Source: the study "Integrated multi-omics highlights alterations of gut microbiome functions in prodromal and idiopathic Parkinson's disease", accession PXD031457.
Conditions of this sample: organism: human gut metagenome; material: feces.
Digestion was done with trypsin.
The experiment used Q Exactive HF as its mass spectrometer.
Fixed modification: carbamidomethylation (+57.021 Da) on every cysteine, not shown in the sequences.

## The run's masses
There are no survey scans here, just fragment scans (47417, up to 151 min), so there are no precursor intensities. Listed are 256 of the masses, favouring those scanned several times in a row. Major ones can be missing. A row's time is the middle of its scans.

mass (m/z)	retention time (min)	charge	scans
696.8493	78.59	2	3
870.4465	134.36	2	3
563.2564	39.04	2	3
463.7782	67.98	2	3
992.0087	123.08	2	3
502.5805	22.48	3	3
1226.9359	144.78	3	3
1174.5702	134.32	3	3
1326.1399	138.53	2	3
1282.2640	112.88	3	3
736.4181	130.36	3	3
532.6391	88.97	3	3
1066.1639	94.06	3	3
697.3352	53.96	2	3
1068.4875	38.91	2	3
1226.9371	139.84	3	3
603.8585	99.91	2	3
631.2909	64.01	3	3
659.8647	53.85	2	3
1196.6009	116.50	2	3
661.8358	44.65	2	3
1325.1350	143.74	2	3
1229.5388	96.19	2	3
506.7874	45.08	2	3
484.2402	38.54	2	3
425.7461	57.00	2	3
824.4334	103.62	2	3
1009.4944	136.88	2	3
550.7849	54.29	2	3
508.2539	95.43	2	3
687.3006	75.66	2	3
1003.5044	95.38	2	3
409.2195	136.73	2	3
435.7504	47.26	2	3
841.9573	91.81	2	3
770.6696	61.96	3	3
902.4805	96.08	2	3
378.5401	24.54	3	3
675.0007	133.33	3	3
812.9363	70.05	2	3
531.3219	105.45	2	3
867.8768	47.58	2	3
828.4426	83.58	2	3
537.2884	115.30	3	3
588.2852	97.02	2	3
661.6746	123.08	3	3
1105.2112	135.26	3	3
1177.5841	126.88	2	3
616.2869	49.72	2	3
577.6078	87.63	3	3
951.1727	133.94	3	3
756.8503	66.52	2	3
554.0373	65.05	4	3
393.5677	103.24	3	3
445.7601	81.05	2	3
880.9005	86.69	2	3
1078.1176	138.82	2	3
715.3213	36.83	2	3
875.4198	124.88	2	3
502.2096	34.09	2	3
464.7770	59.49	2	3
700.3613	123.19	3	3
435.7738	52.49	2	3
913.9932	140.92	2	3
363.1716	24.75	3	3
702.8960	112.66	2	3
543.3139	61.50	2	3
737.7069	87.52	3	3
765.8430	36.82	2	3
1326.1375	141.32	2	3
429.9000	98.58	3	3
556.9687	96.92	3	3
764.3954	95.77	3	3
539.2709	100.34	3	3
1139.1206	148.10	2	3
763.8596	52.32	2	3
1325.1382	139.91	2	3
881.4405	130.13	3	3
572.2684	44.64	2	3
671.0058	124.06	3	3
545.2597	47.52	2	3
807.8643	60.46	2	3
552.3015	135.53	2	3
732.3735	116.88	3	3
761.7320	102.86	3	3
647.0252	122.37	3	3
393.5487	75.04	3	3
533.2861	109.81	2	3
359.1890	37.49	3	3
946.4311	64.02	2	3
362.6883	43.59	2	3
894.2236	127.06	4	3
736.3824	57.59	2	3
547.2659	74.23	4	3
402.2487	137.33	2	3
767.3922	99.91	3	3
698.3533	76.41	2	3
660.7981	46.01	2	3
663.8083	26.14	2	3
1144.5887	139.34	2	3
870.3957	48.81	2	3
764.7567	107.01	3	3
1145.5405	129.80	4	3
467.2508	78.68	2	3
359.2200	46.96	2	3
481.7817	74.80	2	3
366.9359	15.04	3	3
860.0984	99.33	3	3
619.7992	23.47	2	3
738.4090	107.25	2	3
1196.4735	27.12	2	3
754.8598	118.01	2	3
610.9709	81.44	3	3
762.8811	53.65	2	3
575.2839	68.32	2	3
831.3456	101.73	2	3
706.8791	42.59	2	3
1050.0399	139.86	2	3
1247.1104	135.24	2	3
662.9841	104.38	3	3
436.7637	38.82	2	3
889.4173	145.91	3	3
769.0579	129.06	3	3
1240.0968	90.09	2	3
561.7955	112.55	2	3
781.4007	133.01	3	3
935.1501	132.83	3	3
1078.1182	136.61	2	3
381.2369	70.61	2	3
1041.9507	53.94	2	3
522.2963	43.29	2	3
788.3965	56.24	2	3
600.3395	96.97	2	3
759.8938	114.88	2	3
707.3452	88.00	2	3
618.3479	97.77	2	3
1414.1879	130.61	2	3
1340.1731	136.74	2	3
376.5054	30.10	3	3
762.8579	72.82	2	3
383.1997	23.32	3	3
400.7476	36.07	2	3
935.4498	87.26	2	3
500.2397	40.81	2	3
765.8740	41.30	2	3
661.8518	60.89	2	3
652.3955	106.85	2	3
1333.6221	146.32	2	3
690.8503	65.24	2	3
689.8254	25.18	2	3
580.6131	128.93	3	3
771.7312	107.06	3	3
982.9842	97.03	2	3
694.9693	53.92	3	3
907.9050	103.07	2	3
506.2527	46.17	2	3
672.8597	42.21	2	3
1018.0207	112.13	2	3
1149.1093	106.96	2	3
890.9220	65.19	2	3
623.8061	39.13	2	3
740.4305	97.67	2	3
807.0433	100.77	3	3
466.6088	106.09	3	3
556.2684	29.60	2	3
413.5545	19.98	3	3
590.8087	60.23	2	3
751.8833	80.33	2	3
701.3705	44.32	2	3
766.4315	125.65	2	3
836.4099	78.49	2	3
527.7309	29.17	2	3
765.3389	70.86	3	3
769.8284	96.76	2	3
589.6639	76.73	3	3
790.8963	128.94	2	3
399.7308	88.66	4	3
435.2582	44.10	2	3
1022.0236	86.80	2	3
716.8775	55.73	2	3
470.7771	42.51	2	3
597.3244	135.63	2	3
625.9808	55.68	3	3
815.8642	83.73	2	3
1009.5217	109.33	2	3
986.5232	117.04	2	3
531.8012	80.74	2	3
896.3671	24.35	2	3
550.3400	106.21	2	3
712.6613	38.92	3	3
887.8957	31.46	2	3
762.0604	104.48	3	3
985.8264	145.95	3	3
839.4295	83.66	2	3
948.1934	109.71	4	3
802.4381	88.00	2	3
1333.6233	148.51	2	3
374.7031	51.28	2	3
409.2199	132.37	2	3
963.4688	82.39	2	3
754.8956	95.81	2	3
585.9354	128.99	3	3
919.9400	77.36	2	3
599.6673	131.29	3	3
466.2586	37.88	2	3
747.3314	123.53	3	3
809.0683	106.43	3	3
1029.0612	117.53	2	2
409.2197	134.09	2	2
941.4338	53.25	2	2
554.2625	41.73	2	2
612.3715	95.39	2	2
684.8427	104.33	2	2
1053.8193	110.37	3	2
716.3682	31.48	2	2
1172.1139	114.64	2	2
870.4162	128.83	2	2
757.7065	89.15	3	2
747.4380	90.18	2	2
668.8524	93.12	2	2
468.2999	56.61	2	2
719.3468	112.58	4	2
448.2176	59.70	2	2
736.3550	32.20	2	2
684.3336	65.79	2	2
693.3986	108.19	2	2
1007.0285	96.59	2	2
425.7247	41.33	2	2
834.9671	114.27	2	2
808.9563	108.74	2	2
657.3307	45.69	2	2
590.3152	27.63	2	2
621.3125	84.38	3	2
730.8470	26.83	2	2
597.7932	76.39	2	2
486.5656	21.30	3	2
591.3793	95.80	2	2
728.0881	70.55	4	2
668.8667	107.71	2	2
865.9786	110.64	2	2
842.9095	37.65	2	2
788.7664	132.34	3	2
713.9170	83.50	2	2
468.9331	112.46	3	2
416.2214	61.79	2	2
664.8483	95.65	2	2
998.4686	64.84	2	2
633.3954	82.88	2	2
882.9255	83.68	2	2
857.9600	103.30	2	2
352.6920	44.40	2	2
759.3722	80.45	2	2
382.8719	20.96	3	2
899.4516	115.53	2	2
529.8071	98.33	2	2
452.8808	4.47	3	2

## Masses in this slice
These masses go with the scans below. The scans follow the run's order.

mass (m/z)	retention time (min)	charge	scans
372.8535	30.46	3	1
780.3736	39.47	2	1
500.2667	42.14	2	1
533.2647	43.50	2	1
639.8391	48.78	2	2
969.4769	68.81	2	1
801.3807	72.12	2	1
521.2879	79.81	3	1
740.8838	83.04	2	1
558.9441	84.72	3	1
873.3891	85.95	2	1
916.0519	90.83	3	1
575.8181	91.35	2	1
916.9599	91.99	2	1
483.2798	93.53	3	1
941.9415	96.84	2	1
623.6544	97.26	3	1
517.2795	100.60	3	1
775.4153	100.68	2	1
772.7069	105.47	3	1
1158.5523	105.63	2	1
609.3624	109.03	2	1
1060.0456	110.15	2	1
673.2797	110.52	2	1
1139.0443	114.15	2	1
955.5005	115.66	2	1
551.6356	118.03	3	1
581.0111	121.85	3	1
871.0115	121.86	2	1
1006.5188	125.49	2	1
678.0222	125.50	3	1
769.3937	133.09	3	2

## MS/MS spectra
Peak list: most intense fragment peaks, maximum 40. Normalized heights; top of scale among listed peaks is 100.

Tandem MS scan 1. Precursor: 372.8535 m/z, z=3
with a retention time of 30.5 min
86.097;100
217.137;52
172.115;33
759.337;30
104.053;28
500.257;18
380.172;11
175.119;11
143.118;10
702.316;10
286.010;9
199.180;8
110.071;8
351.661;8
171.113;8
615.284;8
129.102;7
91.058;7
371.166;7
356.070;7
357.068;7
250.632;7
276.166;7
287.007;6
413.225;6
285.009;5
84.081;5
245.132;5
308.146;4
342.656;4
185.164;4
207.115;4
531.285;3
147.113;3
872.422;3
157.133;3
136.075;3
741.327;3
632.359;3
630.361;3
ID: MILGSDSHTR (99%)
Matched peaks:
175.119 → y1
276.166 → y2
413.225 → y3
207.115 → y3^2
500.257 → y4
250.632 → y4^2
615.284 → y5
308.146 → y5^2
702.316 → y6
351.661 → y6^2
759.337 → y7
380.172 → y7^2
872.422 → y8
245.132 → b2
342.656 → y6-H2O^2
741.327 → y7-H2O
371.166 → y7-H2O^2
217.137 → a2
143.118 → int(LG-CO)
171.113 → int(LG)
86.097 → imm(L/I)
104.053 → imm(M)
110.071 → imm(H)

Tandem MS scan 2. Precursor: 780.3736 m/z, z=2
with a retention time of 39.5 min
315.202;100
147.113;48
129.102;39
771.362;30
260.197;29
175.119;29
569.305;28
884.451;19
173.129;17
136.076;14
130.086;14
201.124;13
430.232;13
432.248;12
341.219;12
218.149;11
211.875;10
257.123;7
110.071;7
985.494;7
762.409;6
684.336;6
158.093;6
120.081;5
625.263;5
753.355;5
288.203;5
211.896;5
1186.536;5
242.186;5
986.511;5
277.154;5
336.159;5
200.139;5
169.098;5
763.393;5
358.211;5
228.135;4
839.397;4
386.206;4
ID: ISN[Deamidated]GSNTLSDHGDLK isolated at M+1 (80%); or ISNGSN[Deamidated]TLSDHGDLK isolated at M+1 (10%)
Matched peaks (top candidate):
147.113 → y1
260.197 → y2
432.248 → y4
569.305 → y5
684.336 → y6
771.362 → y7
884.451 → y8
985.494 → y9
201.124 → b2
129.102 → y1-H2O
130.086 → y1-NH3
242.186 → y2-H2O
753.355 → y7-H2O
173.129 → a2
110.071 → imm(H)

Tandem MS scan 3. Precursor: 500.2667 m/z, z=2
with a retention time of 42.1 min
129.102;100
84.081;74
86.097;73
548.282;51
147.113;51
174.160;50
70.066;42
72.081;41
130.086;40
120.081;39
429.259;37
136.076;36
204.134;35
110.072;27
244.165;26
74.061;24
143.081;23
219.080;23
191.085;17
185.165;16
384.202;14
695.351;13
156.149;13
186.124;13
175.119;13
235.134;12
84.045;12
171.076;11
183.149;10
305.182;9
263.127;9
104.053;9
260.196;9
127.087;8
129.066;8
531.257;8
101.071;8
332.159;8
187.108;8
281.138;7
ID: RIYDFTGK (80%)
Matched peaks:
147.113 → y1
204.134 → y2
305.182 → y3
548.282 → b4
695.351 → b5
129.102 → y1-H2O
130.086 → y1-NH3
186.124 → y2-H2O
187.108 → y2-NH3
531.257 → b4-NH3
74.061 → imm(T)
84.081 → imm(K-NH3)
86.097 → imm(L/I)
120.081 → imm(F)
136.076 → imm(Y)

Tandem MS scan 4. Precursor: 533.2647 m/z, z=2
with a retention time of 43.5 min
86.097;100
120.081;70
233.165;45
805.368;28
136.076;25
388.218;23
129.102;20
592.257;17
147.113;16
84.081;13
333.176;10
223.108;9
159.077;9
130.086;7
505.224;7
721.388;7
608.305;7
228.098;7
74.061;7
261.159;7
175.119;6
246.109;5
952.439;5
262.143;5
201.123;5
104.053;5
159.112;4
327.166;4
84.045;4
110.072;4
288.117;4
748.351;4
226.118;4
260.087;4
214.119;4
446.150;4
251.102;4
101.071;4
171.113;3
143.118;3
ID: LFGGVSGDADK (99%)
Matched peaks:
147.113 → y1
262.143 → y2
333.176 → y3
505.224 → y5
592.257 → y6
748.351 → y8
805.368 → y9
952.439 → y10
261.159 → b2
129.102 → y1-H2O
130.086 → y1-NH3
288.117 → y6-NH3^2
233.165 → a2
214.119 → int(GGV)
260.087 → int(SGD)
84.081 → imm(K-NH3)
86.097 → imm(L/I)
120.081 → imm(F)

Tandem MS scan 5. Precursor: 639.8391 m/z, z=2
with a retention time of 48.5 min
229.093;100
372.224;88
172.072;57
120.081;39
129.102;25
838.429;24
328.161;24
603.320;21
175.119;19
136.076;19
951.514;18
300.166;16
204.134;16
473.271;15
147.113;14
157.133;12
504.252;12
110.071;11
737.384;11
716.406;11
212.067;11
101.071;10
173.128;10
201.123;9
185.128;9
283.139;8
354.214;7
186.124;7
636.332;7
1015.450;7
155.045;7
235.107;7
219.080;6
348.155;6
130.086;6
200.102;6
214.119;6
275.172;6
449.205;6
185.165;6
ID: NGGVITTYTPAGK (99%)
Matched peaks:
147.113 → y1
204.134 → y2
275.172 → y3
372.224 → y4
473.271 → y5
636.332 → y6
737.384 → y7
838.429 → y8
951.514 → y9
172.072 → b2
229.093 → b3
328.161 → b4
129.102 → y1-H2O
130.086 → y1-NH3
186.124 → y2-H2O
354.214 → y4-H2O
155.045 → b2-NH3
212.067 → b3-NH3
300.166 → a4
214.119 → int(GGV)
136.076 → imm(Y)

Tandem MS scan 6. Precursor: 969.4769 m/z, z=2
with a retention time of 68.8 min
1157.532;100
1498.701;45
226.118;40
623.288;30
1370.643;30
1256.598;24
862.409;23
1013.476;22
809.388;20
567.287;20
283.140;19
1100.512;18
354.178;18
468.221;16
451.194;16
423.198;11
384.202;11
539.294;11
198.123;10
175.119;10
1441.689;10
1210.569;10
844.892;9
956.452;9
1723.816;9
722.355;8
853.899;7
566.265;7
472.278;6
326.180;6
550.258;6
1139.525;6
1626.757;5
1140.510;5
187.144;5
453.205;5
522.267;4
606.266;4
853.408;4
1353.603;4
ID: LTPQGANVGSGFSVGGGNYR (99%)
Matched peaks:
175.119 → y1
566.265 → y5
623.288 → y6
722.355 → y7
809.388 → y8
956.452 → y9
1013.476 → y10
1100.512 → y11
1157.532 → y12
1256.598 → y13
1370.643 → y14
1441.689 → y15
1498.701 → y16
1626.757 → y17
1723.816 → y18
862.409 → y18^2
606.266 → y6-NH3
1139.525 → y12-H2O
1140.510 → y12-NH3
853.408 → y18-H2O^2
853.899 → y18-NH3^2
187.144 → a2
198.123 → int(PQ-CO)
226.118 → int(PQ)
283.140 → int(PQG)
354.178 → int(PQGA)
468.221 → int(PQGAN)
567.287 → int(PQGANV)

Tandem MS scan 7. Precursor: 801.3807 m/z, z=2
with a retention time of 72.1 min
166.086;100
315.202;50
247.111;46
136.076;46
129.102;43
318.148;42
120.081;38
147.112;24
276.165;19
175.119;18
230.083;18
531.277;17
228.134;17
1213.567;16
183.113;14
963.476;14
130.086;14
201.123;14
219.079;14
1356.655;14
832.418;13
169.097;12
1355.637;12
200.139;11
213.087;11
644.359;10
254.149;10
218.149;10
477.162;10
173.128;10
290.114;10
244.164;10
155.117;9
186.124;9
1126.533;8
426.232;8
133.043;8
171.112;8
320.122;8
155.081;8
ID: VM[Oxidation]AASYGFDISEPAK (99%)
Matched peaks:
147.112 → y1
218.149 → y2
315.202 → y3
531.277 → y5
644.359 → y6
963.476 → y9
1126.533 → y10
1213.567 → y11
1355.637 → y13
247.111 → b2
318.148 → b3
129.102 → y1-H2O
130.086 → y1-NH3
200.139 → y2-H2O
201.123 → y2-NH3
426.232 → y4-H2O
183.113 → b2-CH4SO
254.149 → b3-CH4SO
169.097 → int(PA)
219.079 → int(M[Oxidation]A)
290.114 → int(M[Oxidation]AA)
320.122 → int(GFD)
120.081 → imm(F)
136.076 → imm(Y)

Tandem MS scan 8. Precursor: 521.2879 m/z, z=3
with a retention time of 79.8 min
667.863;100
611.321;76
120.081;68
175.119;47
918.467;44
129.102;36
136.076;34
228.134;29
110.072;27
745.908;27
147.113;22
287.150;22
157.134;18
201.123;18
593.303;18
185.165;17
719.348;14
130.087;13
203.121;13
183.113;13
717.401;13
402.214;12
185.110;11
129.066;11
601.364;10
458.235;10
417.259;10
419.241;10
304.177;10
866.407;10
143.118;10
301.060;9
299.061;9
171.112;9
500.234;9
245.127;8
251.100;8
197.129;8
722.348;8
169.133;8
ID: AGVIFRPVESSPFR (99%)
Matched peaks:
175.119 → y1
419.241 → y3
593.303 → y5
722.348 → y6
918.467 → y8
611.321 → y10^2
667.863 → y11^2
717.401 → y12^2
745.908 → y13^2
129.066 → b2
228.134 → b3
304.177 → y2-H2O
402.214 → y3-NH3
245.127 → y4-NH3^2
169.133 → int(PV-CO)
197.129 → int(PV)
417.259 → int(IFR)
500.234 → int(PVESS)
120.081 → imm(F)

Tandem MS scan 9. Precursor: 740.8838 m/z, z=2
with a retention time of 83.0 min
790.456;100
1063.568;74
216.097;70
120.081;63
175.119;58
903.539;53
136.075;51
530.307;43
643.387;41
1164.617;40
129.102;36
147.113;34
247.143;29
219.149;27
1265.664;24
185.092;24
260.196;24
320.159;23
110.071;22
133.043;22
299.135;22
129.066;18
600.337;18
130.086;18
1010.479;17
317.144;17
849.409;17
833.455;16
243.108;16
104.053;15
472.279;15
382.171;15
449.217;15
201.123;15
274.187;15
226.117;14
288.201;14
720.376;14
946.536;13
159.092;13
ID: TNTTCIFINQLR (99%)
Matched peaks:
175.119 → y1
288.201 → y2
530.307 → y4
643.387 → y5
790.456 → y6
903.539 → y7
1063.568 → y8
1164.617 → y9
1265.664 → y10
216.097 → b2
317.144 → b3
299.135 → b3-H2O
243.108 → int(NQ)
120.081 → imm(F)
133.043 → imm(C(cam))

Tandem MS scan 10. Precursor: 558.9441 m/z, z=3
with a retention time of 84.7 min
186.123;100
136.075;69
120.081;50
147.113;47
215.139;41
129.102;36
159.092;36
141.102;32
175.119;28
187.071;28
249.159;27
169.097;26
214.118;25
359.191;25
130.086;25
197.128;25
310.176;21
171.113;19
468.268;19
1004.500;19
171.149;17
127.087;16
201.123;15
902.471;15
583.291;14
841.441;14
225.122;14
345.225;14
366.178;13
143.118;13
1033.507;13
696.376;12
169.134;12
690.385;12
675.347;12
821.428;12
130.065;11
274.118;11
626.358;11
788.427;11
ID: NVELGEMNLDHIYK (99%)
Matched peaks:
147.113 → y1
310.176 → y2
675.347 → y5
788.427 → y6
902.471 → y7
1033.507 → y8
214.118 → b2
129.102 → y1-H2O
130.086 → y1-NH3
186.123 → a2
366.178 → int(LDH)
136.075 → imm(Y)

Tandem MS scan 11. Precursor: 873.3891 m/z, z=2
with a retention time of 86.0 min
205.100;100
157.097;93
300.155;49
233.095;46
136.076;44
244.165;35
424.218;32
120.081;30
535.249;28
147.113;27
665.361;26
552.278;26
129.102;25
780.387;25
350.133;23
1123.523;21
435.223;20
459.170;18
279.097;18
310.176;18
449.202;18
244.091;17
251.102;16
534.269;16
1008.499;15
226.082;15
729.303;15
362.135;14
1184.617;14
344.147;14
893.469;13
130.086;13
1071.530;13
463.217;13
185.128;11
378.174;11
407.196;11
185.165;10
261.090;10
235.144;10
ID: TMENFDDLDIQNYK (99%)
Matched peaks:
147.113 → y1
310.176 → y2
424.218 → y3
552.278 → y4
665.361 → y5
780.387 → y6
893.469 → y7
1008.499 → y8
1123.523 → y9
233.095 → b2
362.135 → b3
129.102 → y1-H2O
130.086 → y1-NH3
407.196 → y3-NH3
534.269 → y4-H2O
535.249 → y4-NH3
205.100 → a2
226.082 → int(EN-H2O)
244.091 → int(EN)
261.090 → int(ME)
344.147 → int(DDL)
459.170 → int(DDLD)
120.081 → imm(F)
136.076 → imm(Y)

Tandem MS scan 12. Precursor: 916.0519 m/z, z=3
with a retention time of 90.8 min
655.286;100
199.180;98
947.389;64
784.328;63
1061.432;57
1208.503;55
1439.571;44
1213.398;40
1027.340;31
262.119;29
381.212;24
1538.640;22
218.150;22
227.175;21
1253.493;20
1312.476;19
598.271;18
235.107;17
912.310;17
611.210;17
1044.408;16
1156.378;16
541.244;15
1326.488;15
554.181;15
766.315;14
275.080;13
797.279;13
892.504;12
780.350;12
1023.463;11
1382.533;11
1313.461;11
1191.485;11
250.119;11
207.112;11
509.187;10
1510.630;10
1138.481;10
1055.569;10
ID: LIGDDEHGWDDEGVFNYEGGCYAK (99%)
Matched peaks:
218.150 → y2
381.212 → y3
541.244 → y4
598.271 → y5
655.286 → y6
784.328 → y7
947.389 → y8
1061.432 → y9
1208.503 → y10
227.175 → b2
780.350 → b7
1023.463 → b9
1138.481 → b10
1253.493 → b11
1382.533 → b12
1439.571 → b13
1538.640 → b14
766.315 → y7-H2O
1044.408 → y9-NH3
1191.485 → y10-NH3
199.180 → a2
207.112 → int(YA-CO)
235.107 → int(YA)
262.119 → int(FN)
275.080 → int(GGC)

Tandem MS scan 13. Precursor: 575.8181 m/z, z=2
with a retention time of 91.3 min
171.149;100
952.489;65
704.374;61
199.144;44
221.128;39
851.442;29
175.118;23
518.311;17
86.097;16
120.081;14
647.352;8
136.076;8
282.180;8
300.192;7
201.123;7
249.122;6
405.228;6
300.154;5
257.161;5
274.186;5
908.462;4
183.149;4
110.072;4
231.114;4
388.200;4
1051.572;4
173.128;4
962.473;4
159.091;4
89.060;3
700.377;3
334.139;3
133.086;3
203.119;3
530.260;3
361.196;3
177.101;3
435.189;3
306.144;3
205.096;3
ID: VVTFGEIMVR (99%)
Matched peaks:
175.118 → y1
274.186 → y2
405.228 → y3
518.311 → y4
647.352 → y5
704.374 → y6
851.442 → y7
952.489 → y8
199.144 → b2
300.192 → b3
257.161 → y2-NH3
388.200 → y3-NH3
282.180 → b3-H2O
171.149 → a2
173.128 → int(VT-CO)
177.101 → int(FG-CO)
201.123 → int(VT)
203.119 → int(MV-CO)
205.096 → int(FG)
221.128 → int(TF-CO)
231.114 → int(MV)
249.122 → int(TF)
300.154 → int(GEI)
306.144 → int(TFG)
334.139 → int(FGE)
435.189 → int(TFGE)
86.097 → imm(L/I)
120.081 → imm(F)

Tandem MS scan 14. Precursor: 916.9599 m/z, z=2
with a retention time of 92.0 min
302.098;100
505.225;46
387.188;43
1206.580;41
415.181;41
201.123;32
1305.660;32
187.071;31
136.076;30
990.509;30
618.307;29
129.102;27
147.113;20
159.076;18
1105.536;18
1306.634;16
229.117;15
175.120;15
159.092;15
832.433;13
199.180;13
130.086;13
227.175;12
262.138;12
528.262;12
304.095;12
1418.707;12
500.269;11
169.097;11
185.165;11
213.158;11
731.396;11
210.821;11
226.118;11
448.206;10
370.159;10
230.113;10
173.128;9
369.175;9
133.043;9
ID: GEDIIVTDGTTLLGADDK (99%)
Matched peaks:
147.113 → y1
262.138 → y2
448.206 → y4
505.225 → y5
618.307 → y6
731.396 → y7
832.433 → y8
990.509 → y10
1105.536 → y11
1206.580 → y12
1305.660 → y13
187.071 → b2
302.098 → b3
415.181 → b4
528.262 → b5
129.102 → y1-H2O
130.086 → y1-NH3
159.076 → a2
387.188 → a4
500.269 → a5
173.128 → int(VT-CO)
185.165 → int(IV-CO)
199.180 → int(II-CO)
201.123 → int(VT)
213.158 → int(IV)
227.175 → int(II)
229.117 → int(DI)

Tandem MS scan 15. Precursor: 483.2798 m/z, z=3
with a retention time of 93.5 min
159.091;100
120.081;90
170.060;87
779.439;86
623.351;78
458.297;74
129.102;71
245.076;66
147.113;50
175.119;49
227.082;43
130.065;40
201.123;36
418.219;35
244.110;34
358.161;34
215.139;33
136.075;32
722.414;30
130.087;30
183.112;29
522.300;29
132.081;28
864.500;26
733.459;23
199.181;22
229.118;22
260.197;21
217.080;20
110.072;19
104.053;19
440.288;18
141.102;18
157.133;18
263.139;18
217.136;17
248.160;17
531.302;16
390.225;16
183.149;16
ID: LDEIIMFKPLTK (98%)
Matched peaks:
147.113 → y1
248.160 → y2
458.297 → y4
733.459 → y6
864.500 → y7
229.118 → b2
358.161 → b3
129.102 → y1-H2O
130.087 → y1-NH3
440.288 → y4-H2O
201.123 → a2
104.053 → imm(M)
120.081 → imm(F)

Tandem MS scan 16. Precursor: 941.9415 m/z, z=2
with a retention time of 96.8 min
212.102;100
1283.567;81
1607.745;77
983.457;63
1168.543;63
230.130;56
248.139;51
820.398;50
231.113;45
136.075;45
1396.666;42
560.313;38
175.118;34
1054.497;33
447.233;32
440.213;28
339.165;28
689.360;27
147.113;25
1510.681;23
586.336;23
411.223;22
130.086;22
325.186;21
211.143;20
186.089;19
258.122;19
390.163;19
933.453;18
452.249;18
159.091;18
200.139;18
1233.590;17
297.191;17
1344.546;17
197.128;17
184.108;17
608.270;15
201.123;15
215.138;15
ID: QFPNIDNAYMELGTNR (99%)
Matched peaks:
175.118 → y1
447.233 → y4
560.313 → y5
689.360 → y6
820.398 → y7
983.457 → y8
1054.497 → y9
1168.543 → y10
1283.567 → y11
1396.666 → y12
1510.681 → y13
1607.745 → y14
258.122 → b2-H2O
248.139 → a2
184.108 → int(PN-CO)
186.089 → int(NA)
212.102 → int(PN)
325.186 → int(PNI)
440.213 → int(PNID)
136.075 → imm(Y)

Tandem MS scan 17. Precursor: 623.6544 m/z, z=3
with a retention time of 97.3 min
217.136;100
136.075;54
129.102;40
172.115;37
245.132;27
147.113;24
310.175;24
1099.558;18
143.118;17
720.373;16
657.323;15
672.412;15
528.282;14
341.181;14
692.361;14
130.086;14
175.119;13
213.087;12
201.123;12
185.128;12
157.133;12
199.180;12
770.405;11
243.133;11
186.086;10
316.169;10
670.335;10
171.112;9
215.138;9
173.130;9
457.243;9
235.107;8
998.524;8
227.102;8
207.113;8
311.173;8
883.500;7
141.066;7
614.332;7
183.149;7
ID: MLANPDKTDLIEAFYK (99%)
Matched peaks:
147.113 → y1
310.175 → y2
457.243 → y3
528.282 → y4
657.323 → y5
770.405 → y6
883.500 → y7
998.524 → y8
614.332 → y10^2
720.373 → y12^2
245.132 → b2
316.169 → b3
129.102 → y1-H2O
130.086 → y1-NH3
217.136 → a2
157.133 → int(LA-CO)
185.128 → int(LA)
186.086 → int(AN)
213.087 → int(PD)
215.138 → int(IE-CO)
243.133 → int(IE)
341.181 → int(PDK)
670.335 → int(PDKTDL)
136.075 → imm(Y)

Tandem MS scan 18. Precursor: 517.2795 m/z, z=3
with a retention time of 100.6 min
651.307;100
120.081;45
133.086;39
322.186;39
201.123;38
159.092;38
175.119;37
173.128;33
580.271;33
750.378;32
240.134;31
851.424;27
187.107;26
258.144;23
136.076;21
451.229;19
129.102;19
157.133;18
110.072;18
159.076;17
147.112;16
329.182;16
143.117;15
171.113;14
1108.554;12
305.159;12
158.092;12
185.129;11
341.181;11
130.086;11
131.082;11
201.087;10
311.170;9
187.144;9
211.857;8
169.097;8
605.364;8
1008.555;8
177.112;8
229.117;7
ID: ASVALSGLTVAEEFR (99%)
Matched peaks:
175.119 → y1
322.186 → y2
451.229 → y3
580.271 → y4
651.307 → y5
750.378 → y6
851.424 → y7
1108.554 → y10
159.076 → b2
258.144 → b3
329.182 → b4
158.092 → y1-NH3
305.159 → y2-NH3
240.134 → b3-H2O
311.170 → b4-H2O
131.082 → a2
143.117 → int(VA-CO)
157.133 → int(AL-CO)
169.097 → int(SV-H2O)
171.113 → int(VA)
173.128 → int(LS-CO)
185.129 → int(AL)
187.107 → int(SV)
201.087 → int(AE)
201.123 → int(LS)
120.081 → imm(F)

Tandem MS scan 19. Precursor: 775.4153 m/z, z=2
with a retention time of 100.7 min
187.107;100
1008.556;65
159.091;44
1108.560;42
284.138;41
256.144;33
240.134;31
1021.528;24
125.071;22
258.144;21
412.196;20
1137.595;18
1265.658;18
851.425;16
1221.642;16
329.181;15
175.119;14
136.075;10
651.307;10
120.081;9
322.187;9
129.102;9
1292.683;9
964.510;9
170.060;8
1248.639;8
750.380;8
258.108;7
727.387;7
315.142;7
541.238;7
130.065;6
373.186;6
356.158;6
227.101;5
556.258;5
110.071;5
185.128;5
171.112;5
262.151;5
The same neutral mass as scan 18, at another charge and at about the same time. The peaks in common include scan 18's b3, b4, y1, y2, y5, y6, y7 and y10.
ID: ASVALSGLTVAEEFR (99%)
Matched peaks:
175.119 → y1
322.187 → y2
651.307 → y5
750.380 → y6
851.425 → y7
964.510 → y8
1021.528 → y9
1108.560 → y10
1221.642 → y11
1292.683 → y12
258.144 → b3
329.181 → b4
240.134 → b3-H2O
120.081 → imm(F)

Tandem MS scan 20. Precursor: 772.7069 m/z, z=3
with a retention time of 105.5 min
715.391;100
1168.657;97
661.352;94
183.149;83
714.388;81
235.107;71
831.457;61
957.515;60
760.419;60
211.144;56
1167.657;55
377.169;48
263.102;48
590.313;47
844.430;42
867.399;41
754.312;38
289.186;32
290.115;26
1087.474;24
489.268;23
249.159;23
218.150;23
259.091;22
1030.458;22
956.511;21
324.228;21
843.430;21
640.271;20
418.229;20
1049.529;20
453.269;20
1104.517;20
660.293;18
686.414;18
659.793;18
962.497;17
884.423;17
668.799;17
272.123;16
ID: QYDIHNLYGYSMAVATAEAAK (99%)
Matched peaks:
218.150 → y2
289.186 → y3
418.229 → y4
489.268 → y5
590.313 → y6
661.352 → y7
760.419 → y8
831.457 → y9
962.497 → y10
1049.529 → y11
884.423 → b7
1104.517 → b9
640.271 → b5-NH3
754.312 → b6-NH3
377.169 → b6-H2O^2
867.399 → b7-NH3
1030.458 → b8-NH3
1087.474 → b9-NH3
668.799 → b11-H2O^2
272.123 → int(AEA)
290.115 → int(SMA)

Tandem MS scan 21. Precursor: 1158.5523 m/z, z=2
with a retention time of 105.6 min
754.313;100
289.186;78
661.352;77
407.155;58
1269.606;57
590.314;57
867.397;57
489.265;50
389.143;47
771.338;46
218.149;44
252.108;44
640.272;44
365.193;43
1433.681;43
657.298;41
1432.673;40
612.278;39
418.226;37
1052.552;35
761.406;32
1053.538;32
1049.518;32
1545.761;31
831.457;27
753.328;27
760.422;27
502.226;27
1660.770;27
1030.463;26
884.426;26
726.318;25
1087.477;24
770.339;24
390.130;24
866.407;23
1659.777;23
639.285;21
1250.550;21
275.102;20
The same neutral mass as scan 20, in a different charge state and at about the same time. The peaks in common include that scan's y3, y4, y5, y6, y7, y8, y9 and y11.
ID: QYDIHNLYGYSMAVATAEAAK (99%)
Matched peaks:
218.149 → y2
289.186 → y3
418.226 → y4
489.265 → y5
590.314 → y6
661.352 → y7
760.422 → y8
831.457 → y9
1049.518 → y11
1269.606 → y13
1432.673 → y14
1545.761 → y15
1659.777 → y16
407.155 → b3
657.298 → b5
771.338 → b6
884.426 → b7
275.102 → b2-NH3
389.143 → b3-H2O
390.130 → b3-NH3
502.226 → b4-H2O
639.285 → b5-H2O
640.272 → b5-NH3
753.328 → b6-H2O
754.313 → b6-NH3
866.407 → b7-H2O
867.397 → b7-NH3
1030.463 → b8-NH3
1087.477 → b9-NH3
1250.550 → b10-NH3
770.339 → b13-NH3^2
252.108 → int(HN)
365.193 → int(IHN)
1433.681 → y14 isotope
1660.770 → y16 isotope

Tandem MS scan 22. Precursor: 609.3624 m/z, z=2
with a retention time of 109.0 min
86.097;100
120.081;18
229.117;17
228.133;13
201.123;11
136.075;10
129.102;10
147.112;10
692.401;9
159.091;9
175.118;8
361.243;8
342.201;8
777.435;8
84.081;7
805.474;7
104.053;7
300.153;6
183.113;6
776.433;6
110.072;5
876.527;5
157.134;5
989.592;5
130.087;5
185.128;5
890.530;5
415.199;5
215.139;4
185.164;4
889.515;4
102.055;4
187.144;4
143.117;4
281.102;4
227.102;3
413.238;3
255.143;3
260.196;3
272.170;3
ID: IDLAISMITLK (99%)
Matched peaks:
147.112 → y1
260.196 → y2
361.243 → y3
692.401 → y6
805.474 → y7
876.527 → y8
989.592 → y9
229.117 → b2
342.201 → b3
413.238 → b4
129.102 → y1-H2O
130.087 → y1-NH3
201.123 → a2
157.134 → int(LA-CO)
185.128 → int(LA)
187.144 → int(IT-CO)
215.139 → int(IT)
300.153 → int(DLA)
84.081 → imm(K-NH3)
86.097 → imm(L/I)
104.053 → imm(M)

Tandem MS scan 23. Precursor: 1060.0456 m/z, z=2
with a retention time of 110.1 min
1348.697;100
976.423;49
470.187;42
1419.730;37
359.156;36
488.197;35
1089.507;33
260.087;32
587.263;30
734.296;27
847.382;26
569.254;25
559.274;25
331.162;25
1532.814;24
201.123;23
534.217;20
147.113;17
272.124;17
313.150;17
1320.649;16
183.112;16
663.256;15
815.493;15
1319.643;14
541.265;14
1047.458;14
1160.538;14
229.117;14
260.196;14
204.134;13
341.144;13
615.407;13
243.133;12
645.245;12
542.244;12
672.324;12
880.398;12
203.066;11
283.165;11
ID: EVSDGVIAPGYTDEALEILK (90%)
Matched peaks:
147.113 → y1
260.196 → y2
615.407 → y5
815.493 → y7
1348.697 → y12
1419.730 → y13
1532.814 → y14
229.117 → b2
488.197 → b5
587.263 → b6
470.187 → b5-H2O
569.254 → b6-H2O
201.123 → a2
559.274 → a6
203.066 → int(SD)
243.133 → int(LE)
260.087 → int(SDG)
272.124 → int(DGV)
359.156 → int(VSDG)
534.217 → int(PGYTD)
663.256 → int(PGYTDE)

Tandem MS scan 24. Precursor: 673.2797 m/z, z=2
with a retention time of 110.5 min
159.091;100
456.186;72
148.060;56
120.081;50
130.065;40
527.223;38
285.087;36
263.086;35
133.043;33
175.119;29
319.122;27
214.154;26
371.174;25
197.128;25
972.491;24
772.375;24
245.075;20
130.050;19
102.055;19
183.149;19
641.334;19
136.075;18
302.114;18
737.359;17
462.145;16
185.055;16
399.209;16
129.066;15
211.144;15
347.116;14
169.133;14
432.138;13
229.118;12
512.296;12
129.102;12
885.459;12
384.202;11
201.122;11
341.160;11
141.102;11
ID: APGWDPLCWDE (85%)
Matched peaks:
148.060 → y1
263.086 → y2
527.223 → b5
737.359 → b7
130.050 → y1-H2O
245.075 → y2-H2O
141.102 → a2
341.160 → int(PGW)
371.174 → int(PLC)
456.186 → int(PGWD)
462.145 → int(CWD)
102.055 → imm(E)
133.043 → imm(C(cam))
159.091 → imm(W)

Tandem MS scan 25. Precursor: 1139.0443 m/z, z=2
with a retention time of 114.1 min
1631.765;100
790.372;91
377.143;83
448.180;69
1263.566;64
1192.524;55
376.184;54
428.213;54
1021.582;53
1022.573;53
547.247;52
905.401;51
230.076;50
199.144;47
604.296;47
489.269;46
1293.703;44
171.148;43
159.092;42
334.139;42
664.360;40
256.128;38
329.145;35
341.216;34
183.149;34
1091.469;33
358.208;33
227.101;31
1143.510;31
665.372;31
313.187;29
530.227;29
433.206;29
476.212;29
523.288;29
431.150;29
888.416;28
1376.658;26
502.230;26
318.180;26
ID: VVNDFAPSAIATWDWDINDK (99%)
Matched peaks:
376.184 → y3
489.269 → y4
604.296 → y5
790.372 → y6
905.401 → y7
1091.469 → y8
1192.524 → y9
1263.566 → y10
1376.658 → y11
1631.765 → y14
199.144 → b2
313.187 → b3
428.213 → b4
171.148 → a2
230.076 → int(ND)
256.128 → int(APS)
329.145 → int(VND)
334.139 → int(DFA)
377.143 → int(NDF)
448.180 → int(NDFA)
476.212 → int(VNDF)
530.227 → int(DWDI)
159.092 → imm(W)

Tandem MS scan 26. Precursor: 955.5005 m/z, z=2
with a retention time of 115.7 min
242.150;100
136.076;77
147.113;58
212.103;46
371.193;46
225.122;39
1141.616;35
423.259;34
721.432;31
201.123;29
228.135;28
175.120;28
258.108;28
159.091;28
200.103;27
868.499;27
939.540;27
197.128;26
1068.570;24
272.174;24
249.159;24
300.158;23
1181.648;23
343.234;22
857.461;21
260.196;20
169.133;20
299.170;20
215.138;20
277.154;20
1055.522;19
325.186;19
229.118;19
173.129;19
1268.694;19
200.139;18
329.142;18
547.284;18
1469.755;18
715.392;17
ID: LQEATDALEAFGQIYLK (99%)
Matched peaks:
147.113 → y1
260.196 → y2
423.259 → y3
721.432 → y6
868.499 → y7
939.540 → y8
1068.570 → y9
1181.648 → y10
242.150 → b2
371.193 → b3
225.122 → b2-NH3
249.159 → int(IY-CO)
258.108 → int(QE)
277.154 → int(IY)
299.170 → int(GQI)
300.158 → int(DAL)
136.076 → imm(Y)

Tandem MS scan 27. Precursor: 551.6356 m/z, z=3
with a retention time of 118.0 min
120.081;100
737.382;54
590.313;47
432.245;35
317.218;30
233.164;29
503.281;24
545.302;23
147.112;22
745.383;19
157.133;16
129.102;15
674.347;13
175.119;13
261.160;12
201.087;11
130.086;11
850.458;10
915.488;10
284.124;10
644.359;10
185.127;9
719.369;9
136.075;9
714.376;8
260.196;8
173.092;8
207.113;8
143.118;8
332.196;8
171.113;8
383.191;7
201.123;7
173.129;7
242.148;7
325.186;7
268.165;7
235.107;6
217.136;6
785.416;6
ID: none found

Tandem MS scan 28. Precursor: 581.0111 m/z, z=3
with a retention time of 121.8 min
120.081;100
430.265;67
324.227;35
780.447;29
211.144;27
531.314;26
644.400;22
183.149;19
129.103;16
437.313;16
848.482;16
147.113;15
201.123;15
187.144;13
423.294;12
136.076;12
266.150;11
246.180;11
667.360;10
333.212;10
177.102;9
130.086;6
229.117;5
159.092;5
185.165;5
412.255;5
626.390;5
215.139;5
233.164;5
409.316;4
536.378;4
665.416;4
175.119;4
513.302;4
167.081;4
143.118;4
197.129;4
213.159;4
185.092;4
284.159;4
ID: LPIIVEDLGFLTPSVK (99%)
Matched peaks:
147.113 → y1
246.180 → y2
333.212 → y3
430.265 → y4
531.314 → y5
644.400 → y6
848.482 → y8
211.144 → b2
324.227 → b3
437.313 → b4
536.378 → b5
665.416 → b6
780.447 → b7
129.103 → y1-H2O
130.086 → y1-NH3
412.255 → y4-H2O
513.302 → y5-H2O
626.390 → y6-H2O
183.149 → a2
409.316 → a4
167.081 → int(PS-H2O)
185.092 → int(PS)
185.165 → int(IV-CO)
187.144 → int(LT-CO)
197.129 → int(LT-H2O)
201.123 → int(VE-CO)
213.159 → int(IV)
215.139 → int(LT)
229.117 → int(VE)
266.150 → int(PSV-H2O)
284.159 → int(PSV)
423.294 → int(PIIV)
667.360 → int(PIIVED)
120.081 → imm(F)

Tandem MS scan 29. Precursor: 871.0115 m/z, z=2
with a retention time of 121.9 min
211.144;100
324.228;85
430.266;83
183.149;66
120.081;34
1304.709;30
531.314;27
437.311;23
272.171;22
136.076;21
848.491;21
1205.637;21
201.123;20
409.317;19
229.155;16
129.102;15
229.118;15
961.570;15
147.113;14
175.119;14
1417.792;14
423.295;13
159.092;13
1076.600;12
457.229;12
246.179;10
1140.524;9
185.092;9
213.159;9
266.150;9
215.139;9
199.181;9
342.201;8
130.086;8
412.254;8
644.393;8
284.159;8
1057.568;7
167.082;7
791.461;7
Same neutral mass as scan 28, in a different charge state and at about the same time. Recurring here: scan 28's b3, b4, y1, y2, y4, y5, y6 and y8.
ID: LPIIVEDLGFLTPSVK (99%)
Matched peaks:
147.113 → y1
246.179 → y2
430.266 → y4
531.314 → y5
644.393 → y6
791.461 → y7
848.491 → y8
961.570 → y9
1076.600 → y10
1205.637 → y11
1304.709 → y12
1417.792 → y13
211.144 → b2
324.228 → b3
437.311 → b4
129.102 → y1-H2O
130.086 → y1-NH3
229.155 → y2-NH3
412.254 → y4-H2O
183.149 → a2
409.317 → a4
167.082 → int(PS-H2O)
185.092 → int(PS)
201.123 → int(VE-CO)
213.159 → int(IV)
215.139 → int(LT)
229.118 → int(VE)
266.150 → int(PSV-H2O)
284.159 → int(PSV)
342.201 → int(IVE)
423.295 → int(PIIV)
457.229 → int(IVED)
120.081 → imm(F)

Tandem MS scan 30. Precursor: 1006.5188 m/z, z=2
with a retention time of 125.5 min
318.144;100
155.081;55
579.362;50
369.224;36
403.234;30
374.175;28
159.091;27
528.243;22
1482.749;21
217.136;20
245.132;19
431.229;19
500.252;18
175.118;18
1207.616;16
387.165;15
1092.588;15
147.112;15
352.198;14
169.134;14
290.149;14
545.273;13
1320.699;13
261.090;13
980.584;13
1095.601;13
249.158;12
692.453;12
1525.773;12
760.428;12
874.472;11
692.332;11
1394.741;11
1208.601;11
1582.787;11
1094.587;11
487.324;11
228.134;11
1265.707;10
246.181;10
ID: PGYINFLDAFNSWQLVK (99%)
Matched peaks:
147.112 → y1
246.181 → y2
487.324 → y4
760.428 → y6
874.472 → y7
1092.588 → y9
1207.616 → y10
1320.699 → y11
155.081 → b2
318.144 → b3
431.229 → b4
545.273 → b5
692.332 → b6
528.243 → b5-NH3
290.149 → a3
403.234 → a4
228.134 → int(IN)
159.091 → imm(W)

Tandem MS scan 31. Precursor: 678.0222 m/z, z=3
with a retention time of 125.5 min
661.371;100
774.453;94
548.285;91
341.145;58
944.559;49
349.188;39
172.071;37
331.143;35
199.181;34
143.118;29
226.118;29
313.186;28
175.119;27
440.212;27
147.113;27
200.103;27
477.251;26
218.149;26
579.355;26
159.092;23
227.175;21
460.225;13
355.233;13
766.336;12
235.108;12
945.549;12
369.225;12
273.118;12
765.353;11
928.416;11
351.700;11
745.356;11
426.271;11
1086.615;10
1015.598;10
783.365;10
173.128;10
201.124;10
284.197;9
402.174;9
ID: GNTPQDVAYAAGILIAQMAK (99%)
Matched peaks:
147.113 → y1
218.149 → y2
349.188 → y3
477.251 → y4
548.285 → y5
661.371 → y6
774.453 → y7
944.559 → y9
1015.598 → y10
172.071 → b2
273.118 → b3
783.365 → b8
201.124 → y2-NH3
460.225 → y4-NH3
765.353 → b8-H2O
766.336 → b8-NH3
928.416 → b9-H2O
199.181 → int(IL-CO)
200.103 → int(AQ)
226.118 → int(PQ)
227.175 → int(IL)
235.108 → int(AY)
284.197 → int(GIL)
313.186 → int(IAQ)
331.143 → int(AQM)
341.145 → int(PQD)
355.233 → int(AGIL)
426.271 → int(LIAQ)
440.212 → int(PQDV)

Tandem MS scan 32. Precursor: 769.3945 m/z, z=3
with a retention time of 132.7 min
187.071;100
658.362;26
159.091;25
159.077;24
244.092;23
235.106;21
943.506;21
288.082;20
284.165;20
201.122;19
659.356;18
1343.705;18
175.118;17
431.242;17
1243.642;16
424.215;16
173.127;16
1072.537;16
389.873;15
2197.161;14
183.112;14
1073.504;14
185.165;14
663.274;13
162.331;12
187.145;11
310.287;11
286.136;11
ID: GEVTAQDFLTGLEWVLNFHK isolated at M+2 (90%)
Matched peaks:
284.165 → y2
431.242 → y3
658.362 → y5
943.506 → y7
1072.537 → y8
1343.705 → y11
187.071 → b2
286.136 → b3
159.077 → a2
173.127 → int(VT-CO)
183.112 → int(VT-H2O)
201.122 → int(VT)
244.092 → int(QD)
159.091 → imm(W)

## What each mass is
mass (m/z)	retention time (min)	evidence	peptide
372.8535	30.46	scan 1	MILGSDSHTR
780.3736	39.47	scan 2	ISN[Deamidated]GSNTLSDHGDLK isolated at M+1 (uncertain)
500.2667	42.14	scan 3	RIYDFTGK (uncertain)
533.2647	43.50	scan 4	LFGGVSGDADK
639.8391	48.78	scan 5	NGGVITTYTPAGK
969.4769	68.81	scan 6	LTPQGANVGSGFSVGGGNYR
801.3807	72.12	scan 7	VM[Oxidation]AASYGFDISEPAK
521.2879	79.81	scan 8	AGVIFRPVESSPFR
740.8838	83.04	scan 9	TNTTCIFINQLR
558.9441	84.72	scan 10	NVELGEMNLDHIYK
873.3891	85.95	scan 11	TMENFDDLDIQNYK
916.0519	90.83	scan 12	LIGDDEHGWDDEGVFNYEGGCYAK
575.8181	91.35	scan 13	VVTFGEIMVR
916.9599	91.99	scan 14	GEDIIVTDGTTLLGADDK
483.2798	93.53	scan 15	LDEIIMFKPLTK
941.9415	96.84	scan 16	QFPNIDNAYMELGTNR
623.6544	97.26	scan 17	MLANPDKTDLIEAFYK
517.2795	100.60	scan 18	ASVALSGLTVAEEFR
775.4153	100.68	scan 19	ASVALSGLTVAEEFR
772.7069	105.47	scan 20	QYDIHNLYGYSMAVATAEAAK
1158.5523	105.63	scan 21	QYDIHNLYGYSMAVATAEAAK
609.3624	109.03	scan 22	IDLAISMITLK
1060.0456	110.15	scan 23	EVSDGVIAPGYTDEALEILK
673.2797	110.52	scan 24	APGWDPLCWDE
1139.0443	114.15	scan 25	VVNDFAPSAIATWDWDINDK
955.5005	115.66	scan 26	LQEATDALEAFGQIYLK
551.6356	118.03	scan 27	unknown
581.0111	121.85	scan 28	LPIIVEDLGFLTPSVK
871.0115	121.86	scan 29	LPIIVEDLGFLTPSVK
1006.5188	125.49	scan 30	PGYINFLDAFNSWQLVK
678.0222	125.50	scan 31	GNTPQDVAYAAGILIAQMAK
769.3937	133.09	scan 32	GEVTAQDFLTGLEWVLNFHK isolated at M+2